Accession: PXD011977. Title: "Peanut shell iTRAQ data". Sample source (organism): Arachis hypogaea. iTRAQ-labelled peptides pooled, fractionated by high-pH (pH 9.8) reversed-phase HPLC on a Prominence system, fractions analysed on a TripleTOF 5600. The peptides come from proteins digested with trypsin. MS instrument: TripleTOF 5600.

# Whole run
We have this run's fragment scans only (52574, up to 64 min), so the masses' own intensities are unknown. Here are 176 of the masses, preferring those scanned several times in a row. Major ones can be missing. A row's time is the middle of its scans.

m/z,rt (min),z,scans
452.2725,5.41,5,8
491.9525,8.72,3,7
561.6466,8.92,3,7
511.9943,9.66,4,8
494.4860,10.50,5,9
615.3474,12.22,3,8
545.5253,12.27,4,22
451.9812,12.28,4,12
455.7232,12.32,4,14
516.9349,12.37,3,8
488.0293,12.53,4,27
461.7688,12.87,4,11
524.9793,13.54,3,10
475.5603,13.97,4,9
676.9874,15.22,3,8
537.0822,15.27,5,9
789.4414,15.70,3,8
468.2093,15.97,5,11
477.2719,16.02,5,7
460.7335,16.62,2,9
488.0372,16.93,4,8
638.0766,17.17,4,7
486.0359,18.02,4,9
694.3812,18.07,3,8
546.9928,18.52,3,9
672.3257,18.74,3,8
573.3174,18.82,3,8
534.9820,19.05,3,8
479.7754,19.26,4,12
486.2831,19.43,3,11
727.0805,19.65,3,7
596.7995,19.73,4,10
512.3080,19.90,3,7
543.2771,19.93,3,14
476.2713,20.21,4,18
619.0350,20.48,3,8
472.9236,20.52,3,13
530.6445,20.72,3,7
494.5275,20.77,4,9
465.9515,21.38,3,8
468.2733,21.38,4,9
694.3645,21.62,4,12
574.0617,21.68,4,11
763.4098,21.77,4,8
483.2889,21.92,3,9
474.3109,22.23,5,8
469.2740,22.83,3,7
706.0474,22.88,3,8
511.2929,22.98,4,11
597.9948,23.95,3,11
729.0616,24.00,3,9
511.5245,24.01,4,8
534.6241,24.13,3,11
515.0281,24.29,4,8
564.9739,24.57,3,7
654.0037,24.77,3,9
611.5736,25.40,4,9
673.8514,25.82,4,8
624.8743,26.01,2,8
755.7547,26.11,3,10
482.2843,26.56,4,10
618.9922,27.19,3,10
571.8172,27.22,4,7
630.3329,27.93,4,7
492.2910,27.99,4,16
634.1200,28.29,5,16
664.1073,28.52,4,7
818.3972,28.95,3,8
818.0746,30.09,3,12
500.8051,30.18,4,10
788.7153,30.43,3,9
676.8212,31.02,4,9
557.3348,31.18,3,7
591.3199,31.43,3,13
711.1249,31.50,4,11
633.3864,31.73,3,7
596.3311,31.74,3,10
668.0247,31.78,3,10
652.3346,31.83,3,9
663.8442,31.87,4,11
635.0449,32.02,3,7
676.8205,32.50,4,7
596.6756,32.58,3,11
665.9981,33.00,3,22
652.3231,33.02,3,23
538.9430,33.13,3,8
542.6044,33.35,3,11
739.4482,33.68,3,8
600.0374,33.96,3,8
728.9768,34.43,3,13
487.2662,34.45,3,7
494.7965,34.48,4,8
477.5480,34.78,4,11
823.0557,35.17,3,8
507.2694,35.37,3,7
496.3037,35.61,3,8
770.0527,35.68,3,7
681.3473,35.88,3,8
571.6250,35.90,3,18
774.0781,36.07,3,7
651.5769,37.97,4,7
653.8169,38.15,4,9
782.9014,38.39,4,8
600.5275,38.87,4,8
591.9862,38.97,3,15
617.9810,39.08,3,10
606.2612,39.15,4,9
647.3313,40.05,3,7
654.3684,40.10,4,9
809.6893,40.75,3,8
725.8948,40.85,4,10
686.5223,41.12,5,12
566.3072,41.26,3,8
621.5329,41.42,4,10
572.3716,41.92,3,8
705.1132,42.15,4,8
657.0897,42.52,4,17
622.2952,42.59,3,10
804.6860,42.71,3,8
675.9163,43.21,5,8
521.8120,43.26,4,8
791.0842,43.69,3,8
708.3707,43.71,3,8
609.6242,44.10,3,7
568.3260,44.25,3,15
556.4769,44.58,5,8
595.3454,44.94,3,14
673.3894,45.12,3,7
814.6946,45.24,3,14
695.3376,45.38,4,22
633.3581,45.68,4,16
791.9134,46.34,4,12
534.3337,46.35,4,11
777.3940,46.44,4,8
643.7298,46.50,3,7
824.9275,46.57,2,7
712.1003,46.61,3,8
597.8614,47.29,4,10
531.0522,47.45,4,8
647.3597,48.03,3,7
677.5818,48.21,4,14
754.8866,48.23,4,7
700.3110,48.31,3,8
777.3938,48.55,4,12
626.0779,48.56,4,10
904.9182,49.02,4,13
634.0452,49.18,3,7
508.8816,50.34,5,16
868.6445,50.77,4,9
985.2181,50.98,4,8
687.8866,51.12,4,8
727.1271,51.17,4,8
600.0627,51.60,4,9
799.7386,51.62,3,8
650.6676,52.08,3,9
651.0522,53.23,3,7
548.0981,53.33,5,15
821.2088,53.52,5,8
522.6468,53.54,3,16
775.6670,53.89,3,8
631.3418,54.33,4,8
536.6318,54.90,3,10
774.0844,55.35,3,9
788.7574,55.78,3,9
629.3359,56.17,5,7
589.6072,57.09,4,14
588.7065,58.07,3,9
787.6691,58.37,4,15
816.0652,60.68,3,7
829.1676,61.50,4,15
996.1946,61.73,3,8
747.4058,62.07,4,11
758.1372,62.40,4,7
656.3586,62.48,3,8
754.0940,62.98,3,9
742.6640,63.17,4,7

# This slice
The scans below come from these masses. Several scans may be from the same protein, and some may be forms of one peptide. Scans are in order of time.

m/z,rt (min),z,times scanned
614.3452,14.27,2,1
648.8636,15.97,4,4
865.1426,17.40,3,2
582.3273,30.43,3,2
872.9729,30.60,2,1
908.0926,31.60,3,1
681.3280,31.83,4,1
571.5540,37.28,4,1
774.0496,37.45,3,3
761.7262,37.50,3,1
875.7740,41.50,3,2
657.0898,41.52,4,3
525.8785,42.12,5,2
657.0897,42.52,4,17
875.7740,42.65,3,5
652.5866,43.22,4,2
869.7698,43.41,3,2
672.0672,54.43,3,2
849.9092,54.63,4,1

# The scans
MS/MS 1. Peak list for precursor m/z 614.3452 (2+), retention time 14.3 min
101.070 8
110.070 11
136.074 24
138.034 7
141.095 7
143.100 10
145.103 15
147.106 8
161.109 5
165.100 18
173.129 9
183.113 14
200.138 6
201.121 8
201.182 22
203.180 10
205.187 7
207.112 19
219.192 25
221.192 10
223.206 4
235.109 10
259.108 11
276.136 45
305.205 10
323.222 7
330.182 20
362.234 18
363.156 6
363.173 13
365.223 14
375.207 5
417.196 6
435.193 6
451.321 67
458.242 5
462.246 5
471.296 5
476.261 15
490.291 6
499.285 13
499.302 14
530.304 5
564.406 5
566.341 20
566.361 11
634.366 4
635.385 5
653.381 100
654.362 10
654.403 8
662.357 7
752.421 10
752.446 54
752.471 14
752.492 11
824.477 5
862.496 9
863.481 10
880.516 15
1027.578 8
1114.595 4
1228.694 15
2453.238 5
Peak labels:
653.381 y3
451.321 y1
752.446 y4
566.341 y2
330.182 b3-H2O
880.516 y5
183.113 b2-H2O
863.481 y5-NH3
862.496 y5-H2O
173.129 a2
201.121 b2
1027.578 y6
662.357 b6
375.207 internal-FQV
458.242 b4-H2O
1114.595 y7
Top hit: LSFQVSDK(+304.21)
Estimated probability: 99%

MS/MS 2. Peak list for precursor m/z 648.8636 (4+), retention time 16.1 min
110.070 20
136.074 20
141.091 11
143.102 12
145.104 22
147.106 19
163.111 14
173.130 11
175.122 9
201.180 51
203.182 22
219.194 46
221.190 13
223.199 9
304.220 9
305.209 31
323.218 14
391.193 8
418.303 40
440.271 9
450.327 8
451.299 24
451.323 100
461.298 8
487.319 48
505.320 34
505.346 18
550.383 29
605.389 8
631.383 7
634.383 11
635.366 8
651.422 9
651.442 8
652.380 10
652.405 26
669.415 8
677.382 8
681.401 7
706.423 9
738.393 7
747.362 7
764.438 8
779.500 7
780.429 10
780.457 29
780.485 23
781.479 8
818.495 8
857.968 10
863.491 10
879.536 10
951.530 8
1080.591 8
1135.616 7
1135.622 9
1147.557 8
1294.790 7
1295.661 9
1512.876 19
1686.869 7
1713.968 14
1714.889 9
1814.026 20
Peak labels:
451.323 y1
487.319 b2-H2O
418.303 b1
505.320 b2
780.457 b4
550.383 y2
652.405 b3
1814.026 b11
1713.968 y11
634.383 b3-H2O
879.536 b5
818.495 y6-H2O
677.382 internal-DK(+304.21)E
651.442 y3
779.500 y5
Top hit: (+304.21)-LSFQVSDK(+304.21)ENGGATVK(+304.21)
Estimated probability: 99%

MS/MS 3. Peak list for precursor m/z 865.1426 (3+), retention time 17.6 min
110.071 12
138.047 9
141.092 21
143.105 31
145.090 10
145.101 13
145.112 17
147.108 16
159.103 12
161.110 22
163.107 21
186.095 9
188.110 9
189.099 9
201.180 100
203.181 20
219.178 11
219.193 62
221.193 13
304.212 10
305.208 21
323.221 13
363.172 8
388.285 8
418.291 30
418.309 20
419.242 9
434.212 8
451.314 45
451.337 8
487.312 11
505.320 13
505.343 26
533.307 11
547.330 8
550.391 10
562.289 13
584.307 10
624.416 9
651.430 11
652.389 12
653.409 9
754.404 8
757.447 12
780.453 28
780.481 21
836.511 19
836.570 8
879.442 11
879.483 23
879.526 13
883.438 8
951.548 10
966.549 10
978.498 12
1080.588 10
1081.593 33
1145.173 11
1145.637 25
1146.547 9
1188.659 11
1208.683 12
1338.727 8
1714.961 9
Relative to scan 2, this peptide measures about 0.98 Da heavier. Shared peaks include scan 2's b2, b3, b4, b5, y1, y2 and y3. Moved by the same mass: scan 2's y11 to 1714.961.
Peak labels:
451.314 y1
1081.593 b7
418.291 b1
780.453 b4
879.483 b10^2
836.511 y6
505.320 b2
879.526 b5
652.389 b3
757.447 b8^2
487.312 b2-H2O
651.430 y3
550.391 y2
966.549 b6
951.548 y7
1080.588 y8
1714.961 y11
Top hit: (+304.21)-LSFQVSDK(+304.21)EN(+0.98)GGATVK(+304.21)
Estimated probability: 99%

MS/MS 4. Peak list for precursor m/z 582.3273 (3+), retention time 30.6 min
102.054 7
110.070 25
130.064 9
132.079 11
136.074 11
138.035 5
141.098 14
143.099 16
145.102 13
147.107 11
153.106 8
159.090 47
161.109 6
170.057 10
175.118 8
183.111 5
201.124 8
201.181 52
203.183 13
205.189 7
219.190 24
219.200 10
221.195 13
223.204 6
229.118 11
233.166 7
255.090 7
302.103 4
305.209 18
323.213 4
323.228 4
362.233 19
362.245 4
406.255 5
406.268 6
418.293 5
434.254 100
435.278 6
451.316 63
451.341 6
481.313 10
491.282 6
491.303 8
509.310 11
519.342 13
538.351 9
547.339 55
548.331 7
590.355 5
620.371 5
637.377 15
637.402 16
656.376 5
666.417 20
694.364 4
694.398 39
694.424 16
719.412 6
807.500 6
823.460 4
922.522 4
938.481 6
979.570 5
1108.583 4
Peak labels:
434.254 b1
451.316 y1
547.339 b2
159.090 imm W
694.398 b3
666.417 a3
637.402 y2
519.342 a2
229.118 internal-ID
201.124 internal-ID-CO
102.054 imm E
807.500 b4
938.481 y5
620.371 y2-NH3
406.255 a1
656.376 y8^2
922.522 b5
1108.583 b7
823.460 y4
Top hit: (+304.21)-ELFIDGEWK(+304.21)
Estimated probability: 99%

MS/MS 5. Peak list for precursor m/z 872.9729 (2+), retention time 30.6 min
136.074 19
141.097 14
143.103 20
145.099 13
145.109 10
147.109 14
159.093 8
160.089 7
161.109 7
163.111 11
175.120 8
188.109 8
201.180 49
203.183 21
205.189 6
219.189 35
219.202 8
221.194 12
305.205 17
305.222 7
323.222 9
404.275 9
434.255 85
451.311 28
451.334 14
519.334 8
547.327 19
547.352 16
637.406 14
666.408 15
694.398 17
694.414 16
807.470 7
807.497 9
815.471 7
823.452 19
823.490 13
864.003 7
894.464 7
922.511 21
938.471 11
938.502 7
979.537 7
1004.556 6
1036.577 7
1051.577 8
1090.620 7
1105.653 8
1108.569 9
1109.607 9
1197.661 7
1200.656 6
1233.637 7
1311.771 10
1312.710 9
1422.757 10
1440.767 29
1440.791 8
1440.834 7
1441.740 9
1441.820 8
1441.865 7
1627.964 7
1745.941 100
The same neutral mass as scan 4, in a different charge state and at about the same time. The peaks in common include that scan's b3, b4, b5, b7, y1, y2, y4 and y5.
Peak labels:
434.255 b1
451.311 y1
922.511 b5
823.452 y4
694.414 b3
666.408 a3
637.406 y2
807.497 b4
1108.569 b7
159.093 imm W
519.334 a2
1051.577 y6
938.502 y5
979.537 b6
Top hit: (+304.21)-ELFIDGEWK(+304.21)
Estimated probability: 99%

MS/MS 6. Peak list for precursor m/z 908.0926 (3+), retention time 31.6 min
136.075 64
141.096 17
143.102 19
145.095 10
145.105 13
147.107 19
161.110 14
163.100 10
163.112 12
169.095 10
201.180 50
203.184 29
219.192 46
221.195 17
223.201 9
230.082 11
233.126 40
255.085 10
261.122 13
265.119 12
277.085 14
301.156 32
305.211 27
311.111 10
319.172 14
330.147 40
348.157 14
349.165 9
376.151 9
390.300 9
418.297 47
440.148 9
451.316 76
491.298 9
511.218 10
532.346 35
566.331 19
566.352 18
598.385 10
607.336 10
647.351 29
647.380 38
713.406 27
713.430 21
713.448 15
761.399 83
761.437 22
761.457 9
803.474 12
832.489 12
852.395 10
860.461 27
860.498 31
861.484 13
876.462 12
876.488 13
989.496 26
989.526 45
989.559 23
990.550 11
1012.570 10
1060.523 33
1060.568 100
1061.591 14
Peak labels:
1060.568 b7
761.399 b4
451.316 y1
136.075 imm Y
418.297 b1
989.526 b6
330.147 internal-PYS-H2O
532.346 b2
713.406 y3
860.461 b5
566.352 y2
348.157 internal-PYS
876.488 y4
832.489 a5
511.218 internal-PYSY
440.148 internal-YM(+15.99)E
390.300 a1
Top hit: (+304.21)-INDNVEAPYSYM(+15.99)EYFDK(+304.21)
Estimated probability: 99%

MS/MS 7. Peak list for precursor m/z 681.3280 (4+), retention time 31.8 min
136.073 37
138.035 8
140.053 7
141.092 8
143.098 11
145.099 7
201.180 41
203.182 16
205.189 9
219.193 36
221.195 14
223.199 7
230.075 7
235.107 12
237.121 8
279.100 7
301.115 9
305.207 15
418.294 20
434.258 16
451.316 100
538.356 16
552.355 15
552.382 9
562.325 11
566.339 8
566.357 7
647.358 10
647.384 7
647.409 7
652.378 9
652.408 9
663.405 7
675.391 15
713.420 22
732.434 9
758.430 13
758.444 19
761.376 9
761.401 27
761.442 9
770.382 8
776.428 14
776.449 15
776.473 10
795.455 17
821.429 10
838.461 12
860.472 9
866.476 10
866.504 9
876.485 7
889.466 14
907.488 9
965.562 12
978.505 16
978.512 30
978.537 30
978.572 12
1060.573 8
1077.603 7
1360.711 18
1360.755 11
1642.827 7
The same neutral mass as scan 6, in a different charge state and at about the same time. Shared peaks include that scan's b1, b4, b5, b7, y1, y2, y3 and y4.
Peak labels:
451.316 y1
136.073 imm Y
761.401 b4
713.420 y3
418.294 b1
647.358 b3
860.472 b5
566.339 y2
1060.573 b7
876.485 y4
Top hit: (+304.21)-INDNVEAPYSYM(+15.99)EYFDK(+304.21)
Estimated probability: 99%

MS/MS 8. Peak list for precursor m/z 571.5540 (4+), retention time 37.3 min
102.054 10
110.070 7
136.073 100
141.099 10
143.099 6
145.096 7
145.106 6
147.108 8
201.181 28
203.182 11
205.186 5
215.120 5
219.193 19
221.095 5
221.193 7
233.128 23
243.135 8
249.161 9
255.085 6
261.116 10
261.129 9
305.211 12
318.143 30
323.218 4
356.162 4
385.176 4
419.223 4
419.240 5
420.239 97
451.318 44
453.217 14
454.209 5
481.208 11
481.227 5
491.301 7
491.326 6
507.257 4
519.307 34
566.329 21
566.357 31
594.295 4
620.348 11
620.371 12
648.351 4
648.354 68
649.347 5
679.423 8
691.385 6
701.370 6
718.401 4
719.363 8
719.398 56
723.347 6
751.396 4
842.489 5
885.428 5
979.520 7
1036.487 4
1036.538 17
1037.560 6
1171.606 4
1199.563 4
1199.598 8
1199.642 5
Peak labels:
136.073 imm Y
420.239 b1
719.398 b4
451.318 y1
519.307 b2
318.143 internal-PYG
1036.538 b7
305.211 tag ion
620.348 a3
481.208 internal-PYGY
102.054 imm E
679.423 y3
243.135 internal-IE
1199.598 b8
979.520 b6
701.370 b4-H2O
842.489 y4
594.295 internal-PYGYI
648.351 b3
Top hit: (+304.21)-DVEAPYGYIEYLDK(+304.21)
Estimated probability: 99%

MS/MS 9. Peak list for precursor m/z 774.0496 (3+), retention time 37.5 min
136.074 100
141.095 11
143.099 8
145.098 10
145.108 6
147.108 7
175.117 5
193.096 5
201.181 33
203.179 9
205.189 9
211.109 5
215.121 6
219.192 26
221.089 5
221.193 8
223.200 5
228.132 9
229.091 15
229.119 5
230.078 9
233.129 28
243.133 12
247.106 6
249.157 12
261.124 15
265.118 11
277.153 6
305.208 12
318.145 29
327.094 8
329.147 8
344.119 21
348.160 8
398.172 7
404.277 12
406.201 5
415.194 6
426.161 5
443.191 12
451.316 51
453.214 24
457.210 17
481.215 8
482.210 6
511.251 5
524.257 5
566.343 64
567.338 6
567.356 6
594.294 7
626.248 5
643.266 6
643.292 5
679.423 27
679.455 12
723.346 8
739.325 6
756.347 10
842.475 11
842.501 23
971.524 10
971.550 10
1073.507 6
Compared with scan 8, the neutral mass is about 36.94 Da heavier. The peaks in common include scan 8's y1, y3 and y4. Moved by the same mass: that scan's b4 to 756.347 (b7 here).
Peak labels:
136.074 imm Y
566.343 y2
451.316 y1
318.145 internal-PYG
679.423 y3
842.501 y4
344.119 internal-NND
457.210 b4
756.347 b7
971.524 y5
228.132 b2
594.294 internal-PYGYI
1073.507 b10
739.325 b7-NH3
211.109 b2-NH3
Top hit: INNDVEAPYGYIEYLDK(+304.21)
Estimated probability: 99%

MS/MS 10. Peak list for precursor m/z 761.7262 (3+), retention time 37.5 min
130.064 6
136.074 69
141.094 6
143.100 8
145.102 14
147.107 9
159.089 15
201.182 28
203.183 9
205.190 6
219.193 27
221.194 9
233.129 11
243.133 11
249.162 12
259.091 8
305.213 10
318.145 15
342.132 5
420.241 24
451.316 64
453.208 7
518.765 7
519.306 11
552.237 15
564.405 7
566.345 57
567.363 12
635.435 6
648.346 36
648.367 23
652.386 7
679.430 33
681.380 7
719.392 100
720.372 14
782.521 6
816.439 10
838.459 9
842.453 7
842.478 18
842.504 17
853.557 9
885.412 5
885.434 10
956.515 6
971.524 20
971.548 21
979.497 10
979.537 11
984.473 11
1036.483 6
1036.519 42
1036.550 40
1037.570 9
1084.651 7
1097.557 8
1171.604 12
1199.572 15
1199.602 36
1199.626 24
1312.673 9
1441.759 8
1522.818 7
Same neutral mass as scan 8, at another charge and at about the same time. Recurring here: scan 8's b2, b3, b4, b7, b8, y1, y3 and y4.
Peak labels:
719.392 b4
136.074 imm Y
451.316 y1
566.345 y2
1036.519 b7
648.346 b3
1199.602 b8
679.430 y3
420.241 b1
971.524 y5
842.504 y4
318.145 internal-PYG
243.133 internal-IE
519.306 b2
816.439 b5
979.497 b6
305.213 tag ion
1312.673 b9
Top hit: (+304.21)-DVEAPYGYIEYLDK(+304.21)
Estimated probability: 99%

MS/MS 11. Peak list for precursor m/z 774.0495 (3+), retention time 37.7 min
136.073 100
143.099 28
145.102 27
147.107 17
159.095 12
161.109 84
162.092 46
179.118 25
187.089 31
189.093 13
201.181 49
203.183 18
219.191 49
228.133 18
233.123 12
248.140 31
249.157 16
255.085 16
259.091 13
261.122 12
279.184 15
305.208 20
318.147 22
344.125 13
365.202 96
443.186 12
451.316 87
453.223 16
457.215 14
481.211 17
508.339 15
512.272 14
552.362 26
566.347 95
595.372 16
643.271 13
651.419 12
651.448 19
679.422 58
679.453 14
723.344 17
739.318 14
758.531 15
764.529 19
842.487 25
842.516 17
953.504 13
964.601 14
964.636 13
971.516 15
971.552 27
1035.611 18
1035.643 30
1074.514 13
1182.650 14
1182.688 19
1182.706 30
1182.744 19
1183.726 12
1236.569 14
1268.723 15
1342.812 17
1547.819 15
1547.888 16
The same precursor as scan 9 and at about the same time. Recurring here: that scan's b2, y1, y2, y3 and y4.
Peak labels:
136.073 imm Y
566.347 y2
451.316 y1
679.422 y3
971.552 y5
842.487 y4
318.147 internal-PYG
228.133 b2
1547.819 y10-NH3
739.318 b7-NH3
1236.569 b11
443.186 internal-NNDV
Top hit: INNDVEAPYGYIEYLDK(+304.21)
Estimated probability: 90%

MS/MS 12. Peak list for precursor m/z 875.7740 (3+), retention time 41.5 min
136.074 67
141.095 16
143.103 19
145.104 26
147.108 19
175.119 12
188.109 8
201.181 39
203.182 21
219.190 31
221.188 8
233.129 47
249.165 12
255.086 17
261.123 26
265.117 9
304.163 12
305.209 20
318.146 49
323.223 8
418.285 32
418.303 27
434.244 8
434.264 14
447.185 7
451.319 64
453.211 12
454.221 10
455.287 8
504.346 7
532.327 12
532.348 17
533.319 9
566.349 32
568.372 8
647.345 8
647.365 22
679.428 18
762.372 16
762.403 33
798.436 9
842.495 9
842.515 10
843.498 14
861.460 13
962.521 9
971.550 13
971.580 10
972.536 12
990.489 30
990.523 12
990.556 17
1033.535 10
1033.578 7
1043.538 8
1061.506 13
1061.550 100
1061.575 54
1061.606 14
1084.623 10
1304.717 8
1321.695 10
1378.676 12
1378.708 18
Against scan 9, this peptide measures about 305.17 Da heavier. Shared peaks include scan 9's y1, y2, y3 and y4. Moved by the same mass: scan 9's b10 to 1378.676.
Peak labels:
1061.550 b7
136.074 imm Y
451.319 y1
318.146 internal-PYG
762.403 b4
566.349 y2
990.489 b6
418.303 b1
647.365 b3
679.428 y3
532.348 b2
861.460 b5
971.550 y5
1378.676 b10
1084.623 y6
842.495 y4
1304.717 y8
1043.538 b7-H2O
504.346 a2
Top hit: (+304.21)-INN(+0.98)DVEAPYGYIEYLDK(+304.21)
Estimated probability: 60%
Runners-up: (+304.21)-IN(+0.98)NDVEAPYGYIEYLDK(+304.21), 40%
These differ only in where the modification sits.

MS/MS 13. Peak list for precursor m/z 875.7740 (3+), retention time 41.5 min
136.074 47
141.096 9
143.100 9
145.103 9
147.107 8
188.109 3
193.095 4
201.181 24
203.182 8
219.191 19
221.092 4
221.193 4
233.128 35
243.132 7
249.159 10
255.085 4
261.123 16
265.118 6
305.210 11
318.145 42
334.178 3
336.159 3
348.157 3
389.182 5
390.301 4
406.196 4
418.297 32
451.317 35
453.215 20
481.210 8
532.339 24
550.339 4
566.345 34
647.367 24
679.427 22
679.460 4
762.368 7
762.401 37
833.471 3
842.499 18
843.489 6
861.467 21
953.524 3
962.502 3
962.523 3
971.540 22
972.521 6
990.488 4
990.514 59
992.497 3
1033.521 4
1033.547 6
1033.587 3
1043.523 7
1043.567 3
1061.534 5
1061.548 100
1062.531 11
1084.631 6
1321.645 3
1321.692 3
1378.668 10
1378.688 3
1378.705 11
Relative to scan 9, this peptide measures about 305.17 Da heavier. Shared peaks include that scan's y1, y2, y3, y4 and y5. Moved by the same mass: that scan's b4 to 762.401, b10 to 1378.688.
Peak labels:
1061.548 b7
990.514 b6
136.074 imm Y
318.145 internal-PYG
762.401 b4
451.317 y1
233.128 internal-PY-CO
566.345 y2
418.297 b1
532.339 b2
647.367 b3
679.427 y3
971.540 y5
861.467 b5
842.499 y4
261.123 internal-PY
481.210 internal-PYGY
1043.523 b7-H2O
1084.631 y6
1033.547 a7
389.182 internal-APYG
390.301 a1
221.092 internal-YG
1321.645 b9
953.524 y5-H2O
833.471 a5
334.178 internal-GYI
1378.688 b10
Top hit: (+304.21)-INN(+0.98)DVEAPYGYIEYLDK(+304.21)
Estimated probability: 95%

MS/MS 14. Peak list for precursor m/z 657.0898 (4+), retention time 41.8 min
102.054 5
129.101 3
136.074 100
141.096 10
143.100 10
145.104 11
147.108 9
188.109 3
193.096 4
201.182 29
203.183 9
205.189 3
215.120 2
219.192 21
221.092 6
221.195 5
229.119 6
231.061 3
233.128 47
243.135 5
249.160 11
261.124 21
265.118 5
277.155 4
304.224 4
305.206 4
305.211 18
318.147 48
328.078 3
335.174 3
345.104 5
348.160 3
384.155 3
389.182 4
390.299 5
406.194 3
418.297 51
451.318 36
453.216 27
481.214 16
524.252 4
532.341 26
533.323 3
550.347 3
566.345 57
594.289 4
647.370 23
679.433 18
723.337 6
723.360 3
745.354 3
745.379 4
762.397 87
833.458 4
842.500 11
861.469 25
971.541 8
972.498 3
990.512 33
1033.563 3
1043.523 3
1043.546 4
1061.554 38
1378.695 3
The same neutral mass as scan 13, in a different charge state and at about the same time. Shared peaks include that scan's b6, b7, b10, y1, y2, y3, y4 and y5.
Peak labels:
136.074 imm Y
762.397 b4
566.345 y2
418.297 b1
318.147 internal-PYG
233.128 internal-PY-CO
1061.554 b7
451.318 y1
990.512 b6
532.341 b2
861.469 b5
647.370 b3
261.124 internal-PY
679.433 y3
481.214 internal-PYGY
249.160 internal-YI-CO
842.500 y4
971.541 y5
229.119 internal-VE
723.337 internal-PYGYIE
221.092 internal-YG
102.054 imm E
390.299 a1
345.104 internal-NN(+0.98)D
243.135 internal-IE
277.155 internal-YI
745.379 b4-NH3
389.182 internal-APYG
1378.695 b10
384.155 internal-YGY
231.061 internal-N(+0.98)D
1043.523 b7-H2O
972.498 b6-H2O
Top hit: (+304.21)-INN(+0.98)DVEAPYGYIEYLDK(+304.21)
Estimated probability: 85%
Runners-up: (+304.21)-IN(+0.98)NDVEAPYGYIEYLDK(+304.21), 15%
These differ only in where the modification sits.

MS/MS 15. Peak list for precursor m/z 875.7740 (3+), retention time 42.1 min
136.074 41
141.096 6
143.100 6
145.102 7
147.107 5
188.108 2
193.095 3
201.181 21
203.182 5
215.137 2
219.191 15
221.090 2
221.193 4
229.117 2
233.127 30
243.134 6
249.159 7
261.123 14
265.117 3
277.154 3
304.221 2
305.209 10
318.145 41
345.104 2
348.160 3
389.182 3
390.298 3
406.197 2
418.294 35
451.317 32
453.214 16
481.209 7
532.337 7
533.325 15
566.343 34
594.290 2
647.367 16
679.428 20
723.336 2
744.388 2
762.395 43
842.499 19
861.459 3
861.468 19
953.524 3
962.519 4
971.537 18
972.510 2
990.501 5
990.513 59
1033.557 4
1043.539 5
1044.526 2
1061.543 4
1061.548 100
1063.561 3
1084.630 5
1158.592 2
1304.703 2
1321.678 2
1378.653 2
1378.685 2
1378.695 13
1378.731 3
Peak labels:
762.395 b4
318.145 internal-PYG
136.074 imm Y
418.294 b1
566.343 y2
451.317 y1
233.127 internal-PY-CO
679.428 y3
842.499 y4
971.537 y5
647.367 b3
261.123 internal-PY
481.209 internal-PYGY
249.159 internal-YI-CO
532.337 b2
243.134 internal-IE
1084.630 y6
990.501 b6
1043.539 b7-H2O
1061.543 b7
953.524 y5-H2O
390.298 a1
277.154 internal-YI
861.459 b5
193.095 internal-YG-CO
389.182 internal-APYG
406.197 internal-YIE
215.137 internal-IE-CO
723.336 internal-PYGYIE
345.104 internal-NN(+0.98)D
594.290 internal-PYGYI
221.090 internal-YG
744.388 b4-H2O
1321.678 b9
1044.526 b7-NH3
1378.685 b10
229.117 internal-VE
1304.703 y8
1158.592 b8
972.510 b6-H2O
Top hit: (+304.21)-INN(+0.98)DVEAPYGYIEYLDK(+304.21)
Estimated probability: 50%
Runners-up: (+304.21)-IN(+0.98)NDVEAPYGYIEYLDK(+304.21), 50%
These differ only in where the modification sits.

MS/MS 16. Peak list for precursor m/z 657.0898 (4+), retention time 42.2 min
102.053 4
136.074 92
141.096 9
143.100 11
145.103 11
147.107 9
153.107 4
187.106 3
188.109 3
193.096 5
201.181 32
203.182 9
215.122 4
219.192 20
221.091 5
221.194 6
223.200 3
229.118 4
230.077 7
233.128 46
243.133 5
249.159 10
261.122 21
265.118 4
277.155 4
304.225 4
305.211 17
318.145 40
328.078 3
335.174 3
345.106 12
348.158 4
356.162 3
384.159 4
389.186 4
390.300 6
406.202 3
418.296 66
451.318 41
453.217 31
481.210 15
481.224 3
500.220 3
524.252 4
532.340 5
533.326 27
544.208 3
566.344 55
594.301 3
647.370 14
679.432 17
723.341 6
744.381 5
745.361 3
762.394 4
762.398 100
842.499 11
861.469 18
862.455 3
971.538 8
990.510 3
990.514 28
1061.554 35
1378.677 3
The same precursor as scan 14 and at about the same time. A modification may sit on another residue here, which would move the fragments between the two sites. Recurring here: that scan's b6, b7, b10, y1, y2, y3, y4 and y5.
Peak labels:
136.074 imm Y
418.296 b1
566.344 y2
233.128 internal-PY-CO
451.318 y1
318.145 internal-PYG
1061.554 b7
533.326 b2
261.122 internal-PY
861.469 b5
679.432 y3
481.210 internal-PYGY
647.370 b3
345.106 internal-N(+0.98)ND
842.499 y4
249.159 internal-YI-CO
971.538 y5
230.077 internal-N(+0.98)N
723.341 internal-PYGYIE
390.300 a1
221.091 internal-YG
243.133 internal-IE
744.381 b4-H2O
762.394 b4
229.118 internal-VE
384.159 internal-YGY
277.155 internal-YI
389.186 internal-APYG
406.202 internal-YIE
990.510 b6
745.361 b4-NH3
1378.677 b10
Top hit: (+304.21)-IN(+0.98)NDVEAPYGYIEYLDK(+304.21)
Estimated probability: 60%
Runners-up: (+304.21)-INN(+0.98)DVEAPYGYIEYLDK(+304.21), 35%
These differ only in where the modification sits.

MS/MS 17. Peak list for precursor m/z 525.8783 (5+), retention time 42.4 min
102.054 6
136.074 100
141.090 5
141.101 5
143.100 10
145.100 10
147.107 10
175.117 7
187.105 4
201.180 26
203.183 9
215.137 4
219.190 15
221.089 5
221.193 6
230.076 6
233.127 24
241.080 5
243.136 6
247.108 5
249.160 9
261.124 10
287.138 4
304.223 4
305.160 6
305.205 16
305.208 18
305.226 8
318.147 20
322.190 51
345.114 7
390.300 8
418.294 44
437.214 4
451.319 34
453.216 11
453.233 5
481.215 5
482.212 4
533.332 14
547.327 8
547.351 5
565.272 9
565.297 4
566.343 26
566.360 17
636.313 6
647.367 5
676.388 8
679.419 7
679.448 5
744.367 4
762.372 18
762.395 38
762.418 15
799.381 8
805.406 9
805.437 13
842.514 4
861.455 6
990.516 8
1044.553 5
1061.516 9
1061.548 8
Same neutral mass as scan 14, in a different charge state. A modification may sit on another residue here, which would move the fragments between the two sites. Shared peaks include that scan's b3, b4, b5, b6, b7, y1, y2 and y3.
Peak labels:
136.074 imm Y
418.294 b1
762.395 b4
451.319 y1
566.343 y2
318.147 internal-PYG
533.332 b2
990.516 b6
1061.548 b7
390.300 a1
679.419 y3
102.054 imm E
861.455 b5
647.367 b3
Top hit: (+304.21)-IN(+0.98)NDVEAPYGYIEYLDK(+304.21)
Estimated probability: 90%
Runners-up: (+304.21)-INN(+0.98)DVEAPYGYIEYLDK(+304.21), 10%
These differ only in where the modification sits.

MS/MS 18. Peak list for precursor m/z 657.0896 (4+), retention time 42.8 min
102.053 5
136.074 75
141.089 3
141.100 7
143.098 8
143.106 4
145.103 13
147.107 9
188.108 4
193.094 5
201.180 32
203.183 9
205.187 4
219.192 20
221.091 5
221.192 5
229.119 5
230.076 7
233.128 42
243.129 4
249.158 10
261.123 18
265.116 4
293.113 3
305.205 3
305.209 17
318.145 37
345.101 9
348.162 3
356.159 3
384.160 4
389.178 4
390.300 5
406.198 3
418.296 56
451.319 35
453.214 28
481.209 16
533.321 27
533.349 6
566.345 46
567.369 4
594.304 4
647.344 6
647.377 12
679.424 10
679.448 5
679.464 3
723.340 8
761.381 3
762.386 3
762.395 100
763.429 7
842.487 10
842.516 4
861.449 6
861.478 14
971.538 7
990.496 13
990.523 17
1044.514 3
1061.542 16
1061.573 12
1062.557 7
The same precursor as scan 14. A modification may sit on another residue here, which would move the fragments between the two sites. Recurring here: that scan's b5, b6, b7, y1, y2, y3, y4 and y5.
Peak labels:
762.395 b4
136.074 imm Y
418.296 b1
566.345 y2
233.128 internal-PY-CO
318.145 internal-PYG
451.319 y1
533.321 b2
261.123 internal-PY
1061.542 b7
481.209 internal-PYGY
990.496 b6
647.377 b3
679.424 y3
842.487 y4
345.101 internal-N(+0.98)ND
971.538 y5
230.076 internal-N(+0.98)N
861.449 b5
390.300 a1
229.119 internal-VE
221.091 internal-YG
265.116 internal-EY-CO
406.198 internal-YIE
293.113 internal-EY
1044.514 b7-NH3
Top hit: (+304.21)-IN(+0.98)NDVEAPYGYIEYLDK(+304.21)
Estimated probability: 95%

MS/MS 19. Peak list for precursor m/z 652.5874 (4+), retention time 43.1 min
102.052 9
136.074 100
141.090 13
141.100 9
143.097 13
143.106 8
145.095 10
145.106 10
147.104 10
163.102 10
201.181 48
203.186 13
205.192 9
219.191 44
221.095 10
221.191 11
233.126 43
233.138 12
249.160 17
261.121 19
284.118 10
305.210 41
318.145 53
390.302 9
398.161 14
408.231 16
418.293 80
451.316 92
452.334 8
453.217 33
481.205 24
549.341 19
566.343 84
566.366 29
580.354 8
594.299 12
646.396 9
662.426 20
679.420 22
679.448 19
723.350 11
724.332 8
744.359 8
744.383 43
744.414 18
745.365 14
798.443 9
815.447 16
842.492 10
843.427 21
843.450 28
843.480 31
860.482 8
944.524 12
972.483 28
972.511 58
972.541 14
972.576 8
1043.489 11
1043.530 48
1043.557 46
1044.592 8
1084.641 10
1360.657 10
Peak labels:
136.074 imm Y
451.316 y1
566.343 y2
418.293 b1
318.145 internal-PYG
1043.530 b7
744.383 b4
305.210 tag ion
843.450 b5
972.483 b6
481.205 internal-PYGY
679.420 y3
815.447 a5
842.492 y4
1360.657 b10
390.302 a1
Top hit: (+304.21)-IN(-17.03)NDVEAPYGYIEYLDK(+304.21)
Estimated probability: 35%
Runners-up: (+304.21)-INN(-17.03)DVEAPYGYIEYLDK(+304.21), 35%
These differ only in where the modification sits.

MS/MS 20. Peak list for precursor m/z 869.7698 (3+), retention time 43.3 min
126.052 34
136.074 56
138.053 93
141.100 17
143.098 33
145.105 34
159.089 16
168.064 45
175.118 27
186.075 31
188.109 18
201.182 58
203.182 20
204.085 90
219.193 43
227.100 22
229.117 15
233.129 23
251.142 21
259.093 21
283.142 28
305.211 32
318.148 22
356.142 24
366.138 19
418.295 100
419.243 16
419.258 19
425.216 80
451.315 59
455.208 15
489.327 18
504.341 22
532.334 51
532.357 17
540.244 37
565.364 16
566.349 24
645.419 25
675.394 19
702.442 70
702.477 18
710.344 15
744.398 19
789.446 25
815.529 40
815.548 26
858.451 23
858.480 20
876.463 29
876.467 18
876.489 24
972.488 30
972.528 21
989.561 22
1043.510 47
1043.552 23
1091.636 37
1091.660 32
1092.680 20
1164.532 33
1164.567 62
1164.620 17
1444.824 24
Peak labels:
418.295 b1
451.315 y1
136.074 imm Y
532.334 b2
305.211 tag ion
972.488 b6
566.349 y2
1043.552 b7
504.341 a2
744.398 b4
Top hit: (+304.21)-INN(-17.03)DVEAPYGYIEYLDK(+304.21)
Estimated probability: 35%

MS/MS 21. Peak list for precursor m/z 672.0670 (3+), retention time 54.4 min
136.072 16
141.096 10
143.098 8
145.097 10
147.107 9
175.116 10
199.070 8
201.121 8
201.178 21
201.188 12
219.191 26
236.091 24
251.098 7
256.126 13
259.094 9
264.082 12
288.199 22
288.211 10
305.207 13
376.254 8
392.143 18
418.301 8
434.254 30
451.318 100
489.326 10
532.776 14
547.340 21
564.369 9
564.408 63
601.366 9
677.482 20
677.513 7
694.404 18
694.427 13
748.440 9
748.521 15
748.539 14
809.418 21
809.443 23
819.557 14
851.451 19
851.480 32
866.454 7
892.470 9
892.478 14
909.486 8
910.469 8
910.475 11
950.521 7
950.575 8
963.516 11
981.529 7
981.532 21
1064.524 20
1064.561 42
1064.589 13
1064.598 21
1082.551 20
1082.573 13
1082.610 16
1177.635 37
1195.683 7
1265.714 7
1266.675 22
Peak labels:
451.318 y1
564.408 y2
1064.561 b7-H2O
1177.635 b8-H2O
434.254 b1
809.443 b4
1266.675 b9
547.340 b2
677.482 y3
694.404 b3
748.521 y4
819.557 y5
1082.573 b7
963.516 b6-H2O
910.475 b5
892.470 b5-H2O
981.529 b6
Top hit: (+304.21)-ELFDTATLAALLK(+304.21)
Estimated probability: 99%

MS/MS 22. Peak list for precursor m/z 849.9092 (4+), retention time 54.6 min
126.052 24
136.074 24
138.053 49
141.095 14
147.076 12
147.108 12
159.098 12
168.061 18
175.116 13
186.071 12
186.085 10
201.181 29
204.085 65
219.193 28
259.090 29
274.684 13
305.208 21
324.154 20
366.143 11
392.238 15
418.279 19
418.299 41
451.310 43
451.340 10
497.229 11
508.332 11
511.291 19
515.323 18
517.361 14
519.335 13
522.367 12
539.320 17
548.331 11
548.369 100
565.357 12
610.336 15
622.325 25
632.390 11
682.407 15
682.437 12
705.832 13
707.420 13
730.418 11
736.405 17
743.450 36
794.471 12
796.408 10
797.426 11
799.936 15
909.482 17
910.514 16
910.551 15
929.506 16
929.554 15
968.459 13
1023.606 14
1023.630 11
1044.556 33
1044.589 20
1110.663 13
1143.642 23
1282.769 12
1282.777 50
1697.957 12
Peak labels:
743.450 y6
1044.556 y9
1143.642 y10
515.323 y4
539.320 b2
929.506 y18^2
392.238 b1
929.554 y8
175.116 y1
968.459 b7
796.408 b5
Top hit: (+304.21)-SFAGEN(+0.98)GGDGNVEITSGGDALVDSVEVNLLR
Estimated probability: 85%

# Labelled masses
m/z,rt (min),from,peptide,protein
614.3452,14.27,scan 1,LSFQVSDK(+304.21),Bet v I/Major latex protein domain-containing protein (A0A445BZ50)
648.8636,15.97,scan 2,(+304.21)-LSFQVSDK(+304.21)ENGGATVK(+304.21),Bet v I/Major latex protein domain-containing protein (A0A445BZ50)
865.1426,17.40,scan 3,(+304.21)-LSFQVSDK(+304.21)EN(+0.98)GGATVK(+304.21),Bet v I/Major latex protein domain-containing protein (A0A445BZ50)
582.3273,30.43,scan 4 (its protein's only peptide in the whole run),(+304.21)-ELFIDGEWK(+304.21),aminobutyraldehyde dehydrogenase (A0A444Z2N9) (rests on one peptide)
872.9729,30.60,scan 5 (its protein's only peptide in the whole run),(+304.21)-ELFIDGEWK(+304.21),aminobutyraldehyde dehydrogenase (A0A444Z2N9) (rests on one peptide)
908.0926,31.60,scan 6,(+304.21)-INDNVEAPYSYM(+15.99)EYFDK(+304.21),a variant or close relative of Bet v I/Major latex protein domain-containing protein (A0A445BZ50)
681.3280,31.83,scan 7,(+304.21)-INDNVEAPYSYM(+15.99)EYFDK(+304.21),a variant or close relative of Bet v I/Major latex protein domain-containing protein (A0A445BZ50)
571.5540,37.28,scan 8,(+304.21)-DVEAPYGYIEYLDK(+304.21),Bet v I/Major latex protein domain-containing protein (A0A445BZ50)
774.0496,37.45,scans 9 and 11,INNDVEAPYGYIEYLDK(+304.21),Bet v I/Major latex protein domain-containing protein (A0A445BZ50)
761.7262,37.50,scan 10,(+304.21)-DVEAPYGYIEYLDK(+304.21),Bet v I/Major latex protein domain-containing protein (A0A445BZ50)
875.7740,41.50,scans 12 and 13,(+304.21)-INN(+0.98)DVEAPYGYIEYLDK(+304.21),Bet v I/Major latex protein domain-containing protein (A0A445BZ50)
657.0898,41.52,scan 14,(+304.21)-INN(+0.98)DVEAPYGYIEYLDK(+304.21) (site uncertain),Bet v I/Major latex protein domain-containing protein (A0A445BZ50)
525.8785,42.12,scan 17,(+304.21)-IN(+0.98)NDVEAPYGYIEYLDK(+304.21) (site uncertain),Bet v I/Major latex protein domain-containing protein (A0A445BZ50)
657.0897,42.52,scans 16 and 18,(+304.21)-IN(+0.98)NDVEAPYGYIEYLDK(+304.21),Bet v I/Major latex protein domain-containing protein (A0A445BZ50)
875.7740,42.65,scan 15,(+304.21)-INN(+0.98)DVEAPYGYIEYLDK(+304.21) (site uncertain),Bet v I/Major latex protein domain-containing protein (A0A445BZ50)
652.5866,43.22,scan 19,(+304.21)-IN(-17.03)NDVEAPYGYIEYLDK(+304.21) (only a guess),"Bet v I/Major latex protein domain-containing protein (A0A445BZ50), if the peptide is right"
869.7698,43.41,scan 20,(+304.21)-INN(-17.03)DVEAPYGYIEYLDK(+304.21) (only a guess),"Bet v I/Major latex protein domain-containing protein (A0A445BZ50), if the peptide is right"
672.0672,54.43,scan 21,(+304.21)-ELFDTATLAALLK(+304.21),AIG1-type G domain-containing protein (A0A444ZX02)
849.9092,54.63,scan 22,(+304.21)-SFAGEN(+0.98)GGDGNVEITSGGDALVDSVEVNLLR,AIG1-type G domain-containing protein (A0A444ZX02)

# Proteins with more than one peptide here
- Scans 1, 2, 3, 6, 7, 8, 9, 10, 11, 12, 13, 14, 15, 16, 17 and 18: 5 peptides of Bet v I/Major latex protein domain-containing protein (Ahy_A08g040421, A0A445BZ50) or of its close relatives. Scans 19 and 20 may belong here too.
- Scans 21 and 22: 2 peptides of AIG1-type G domain-containing protein (Ahy_B03g063372, A0A444ZX02). These scans cover residues 224-254 and 420-432 of its 1219 residues.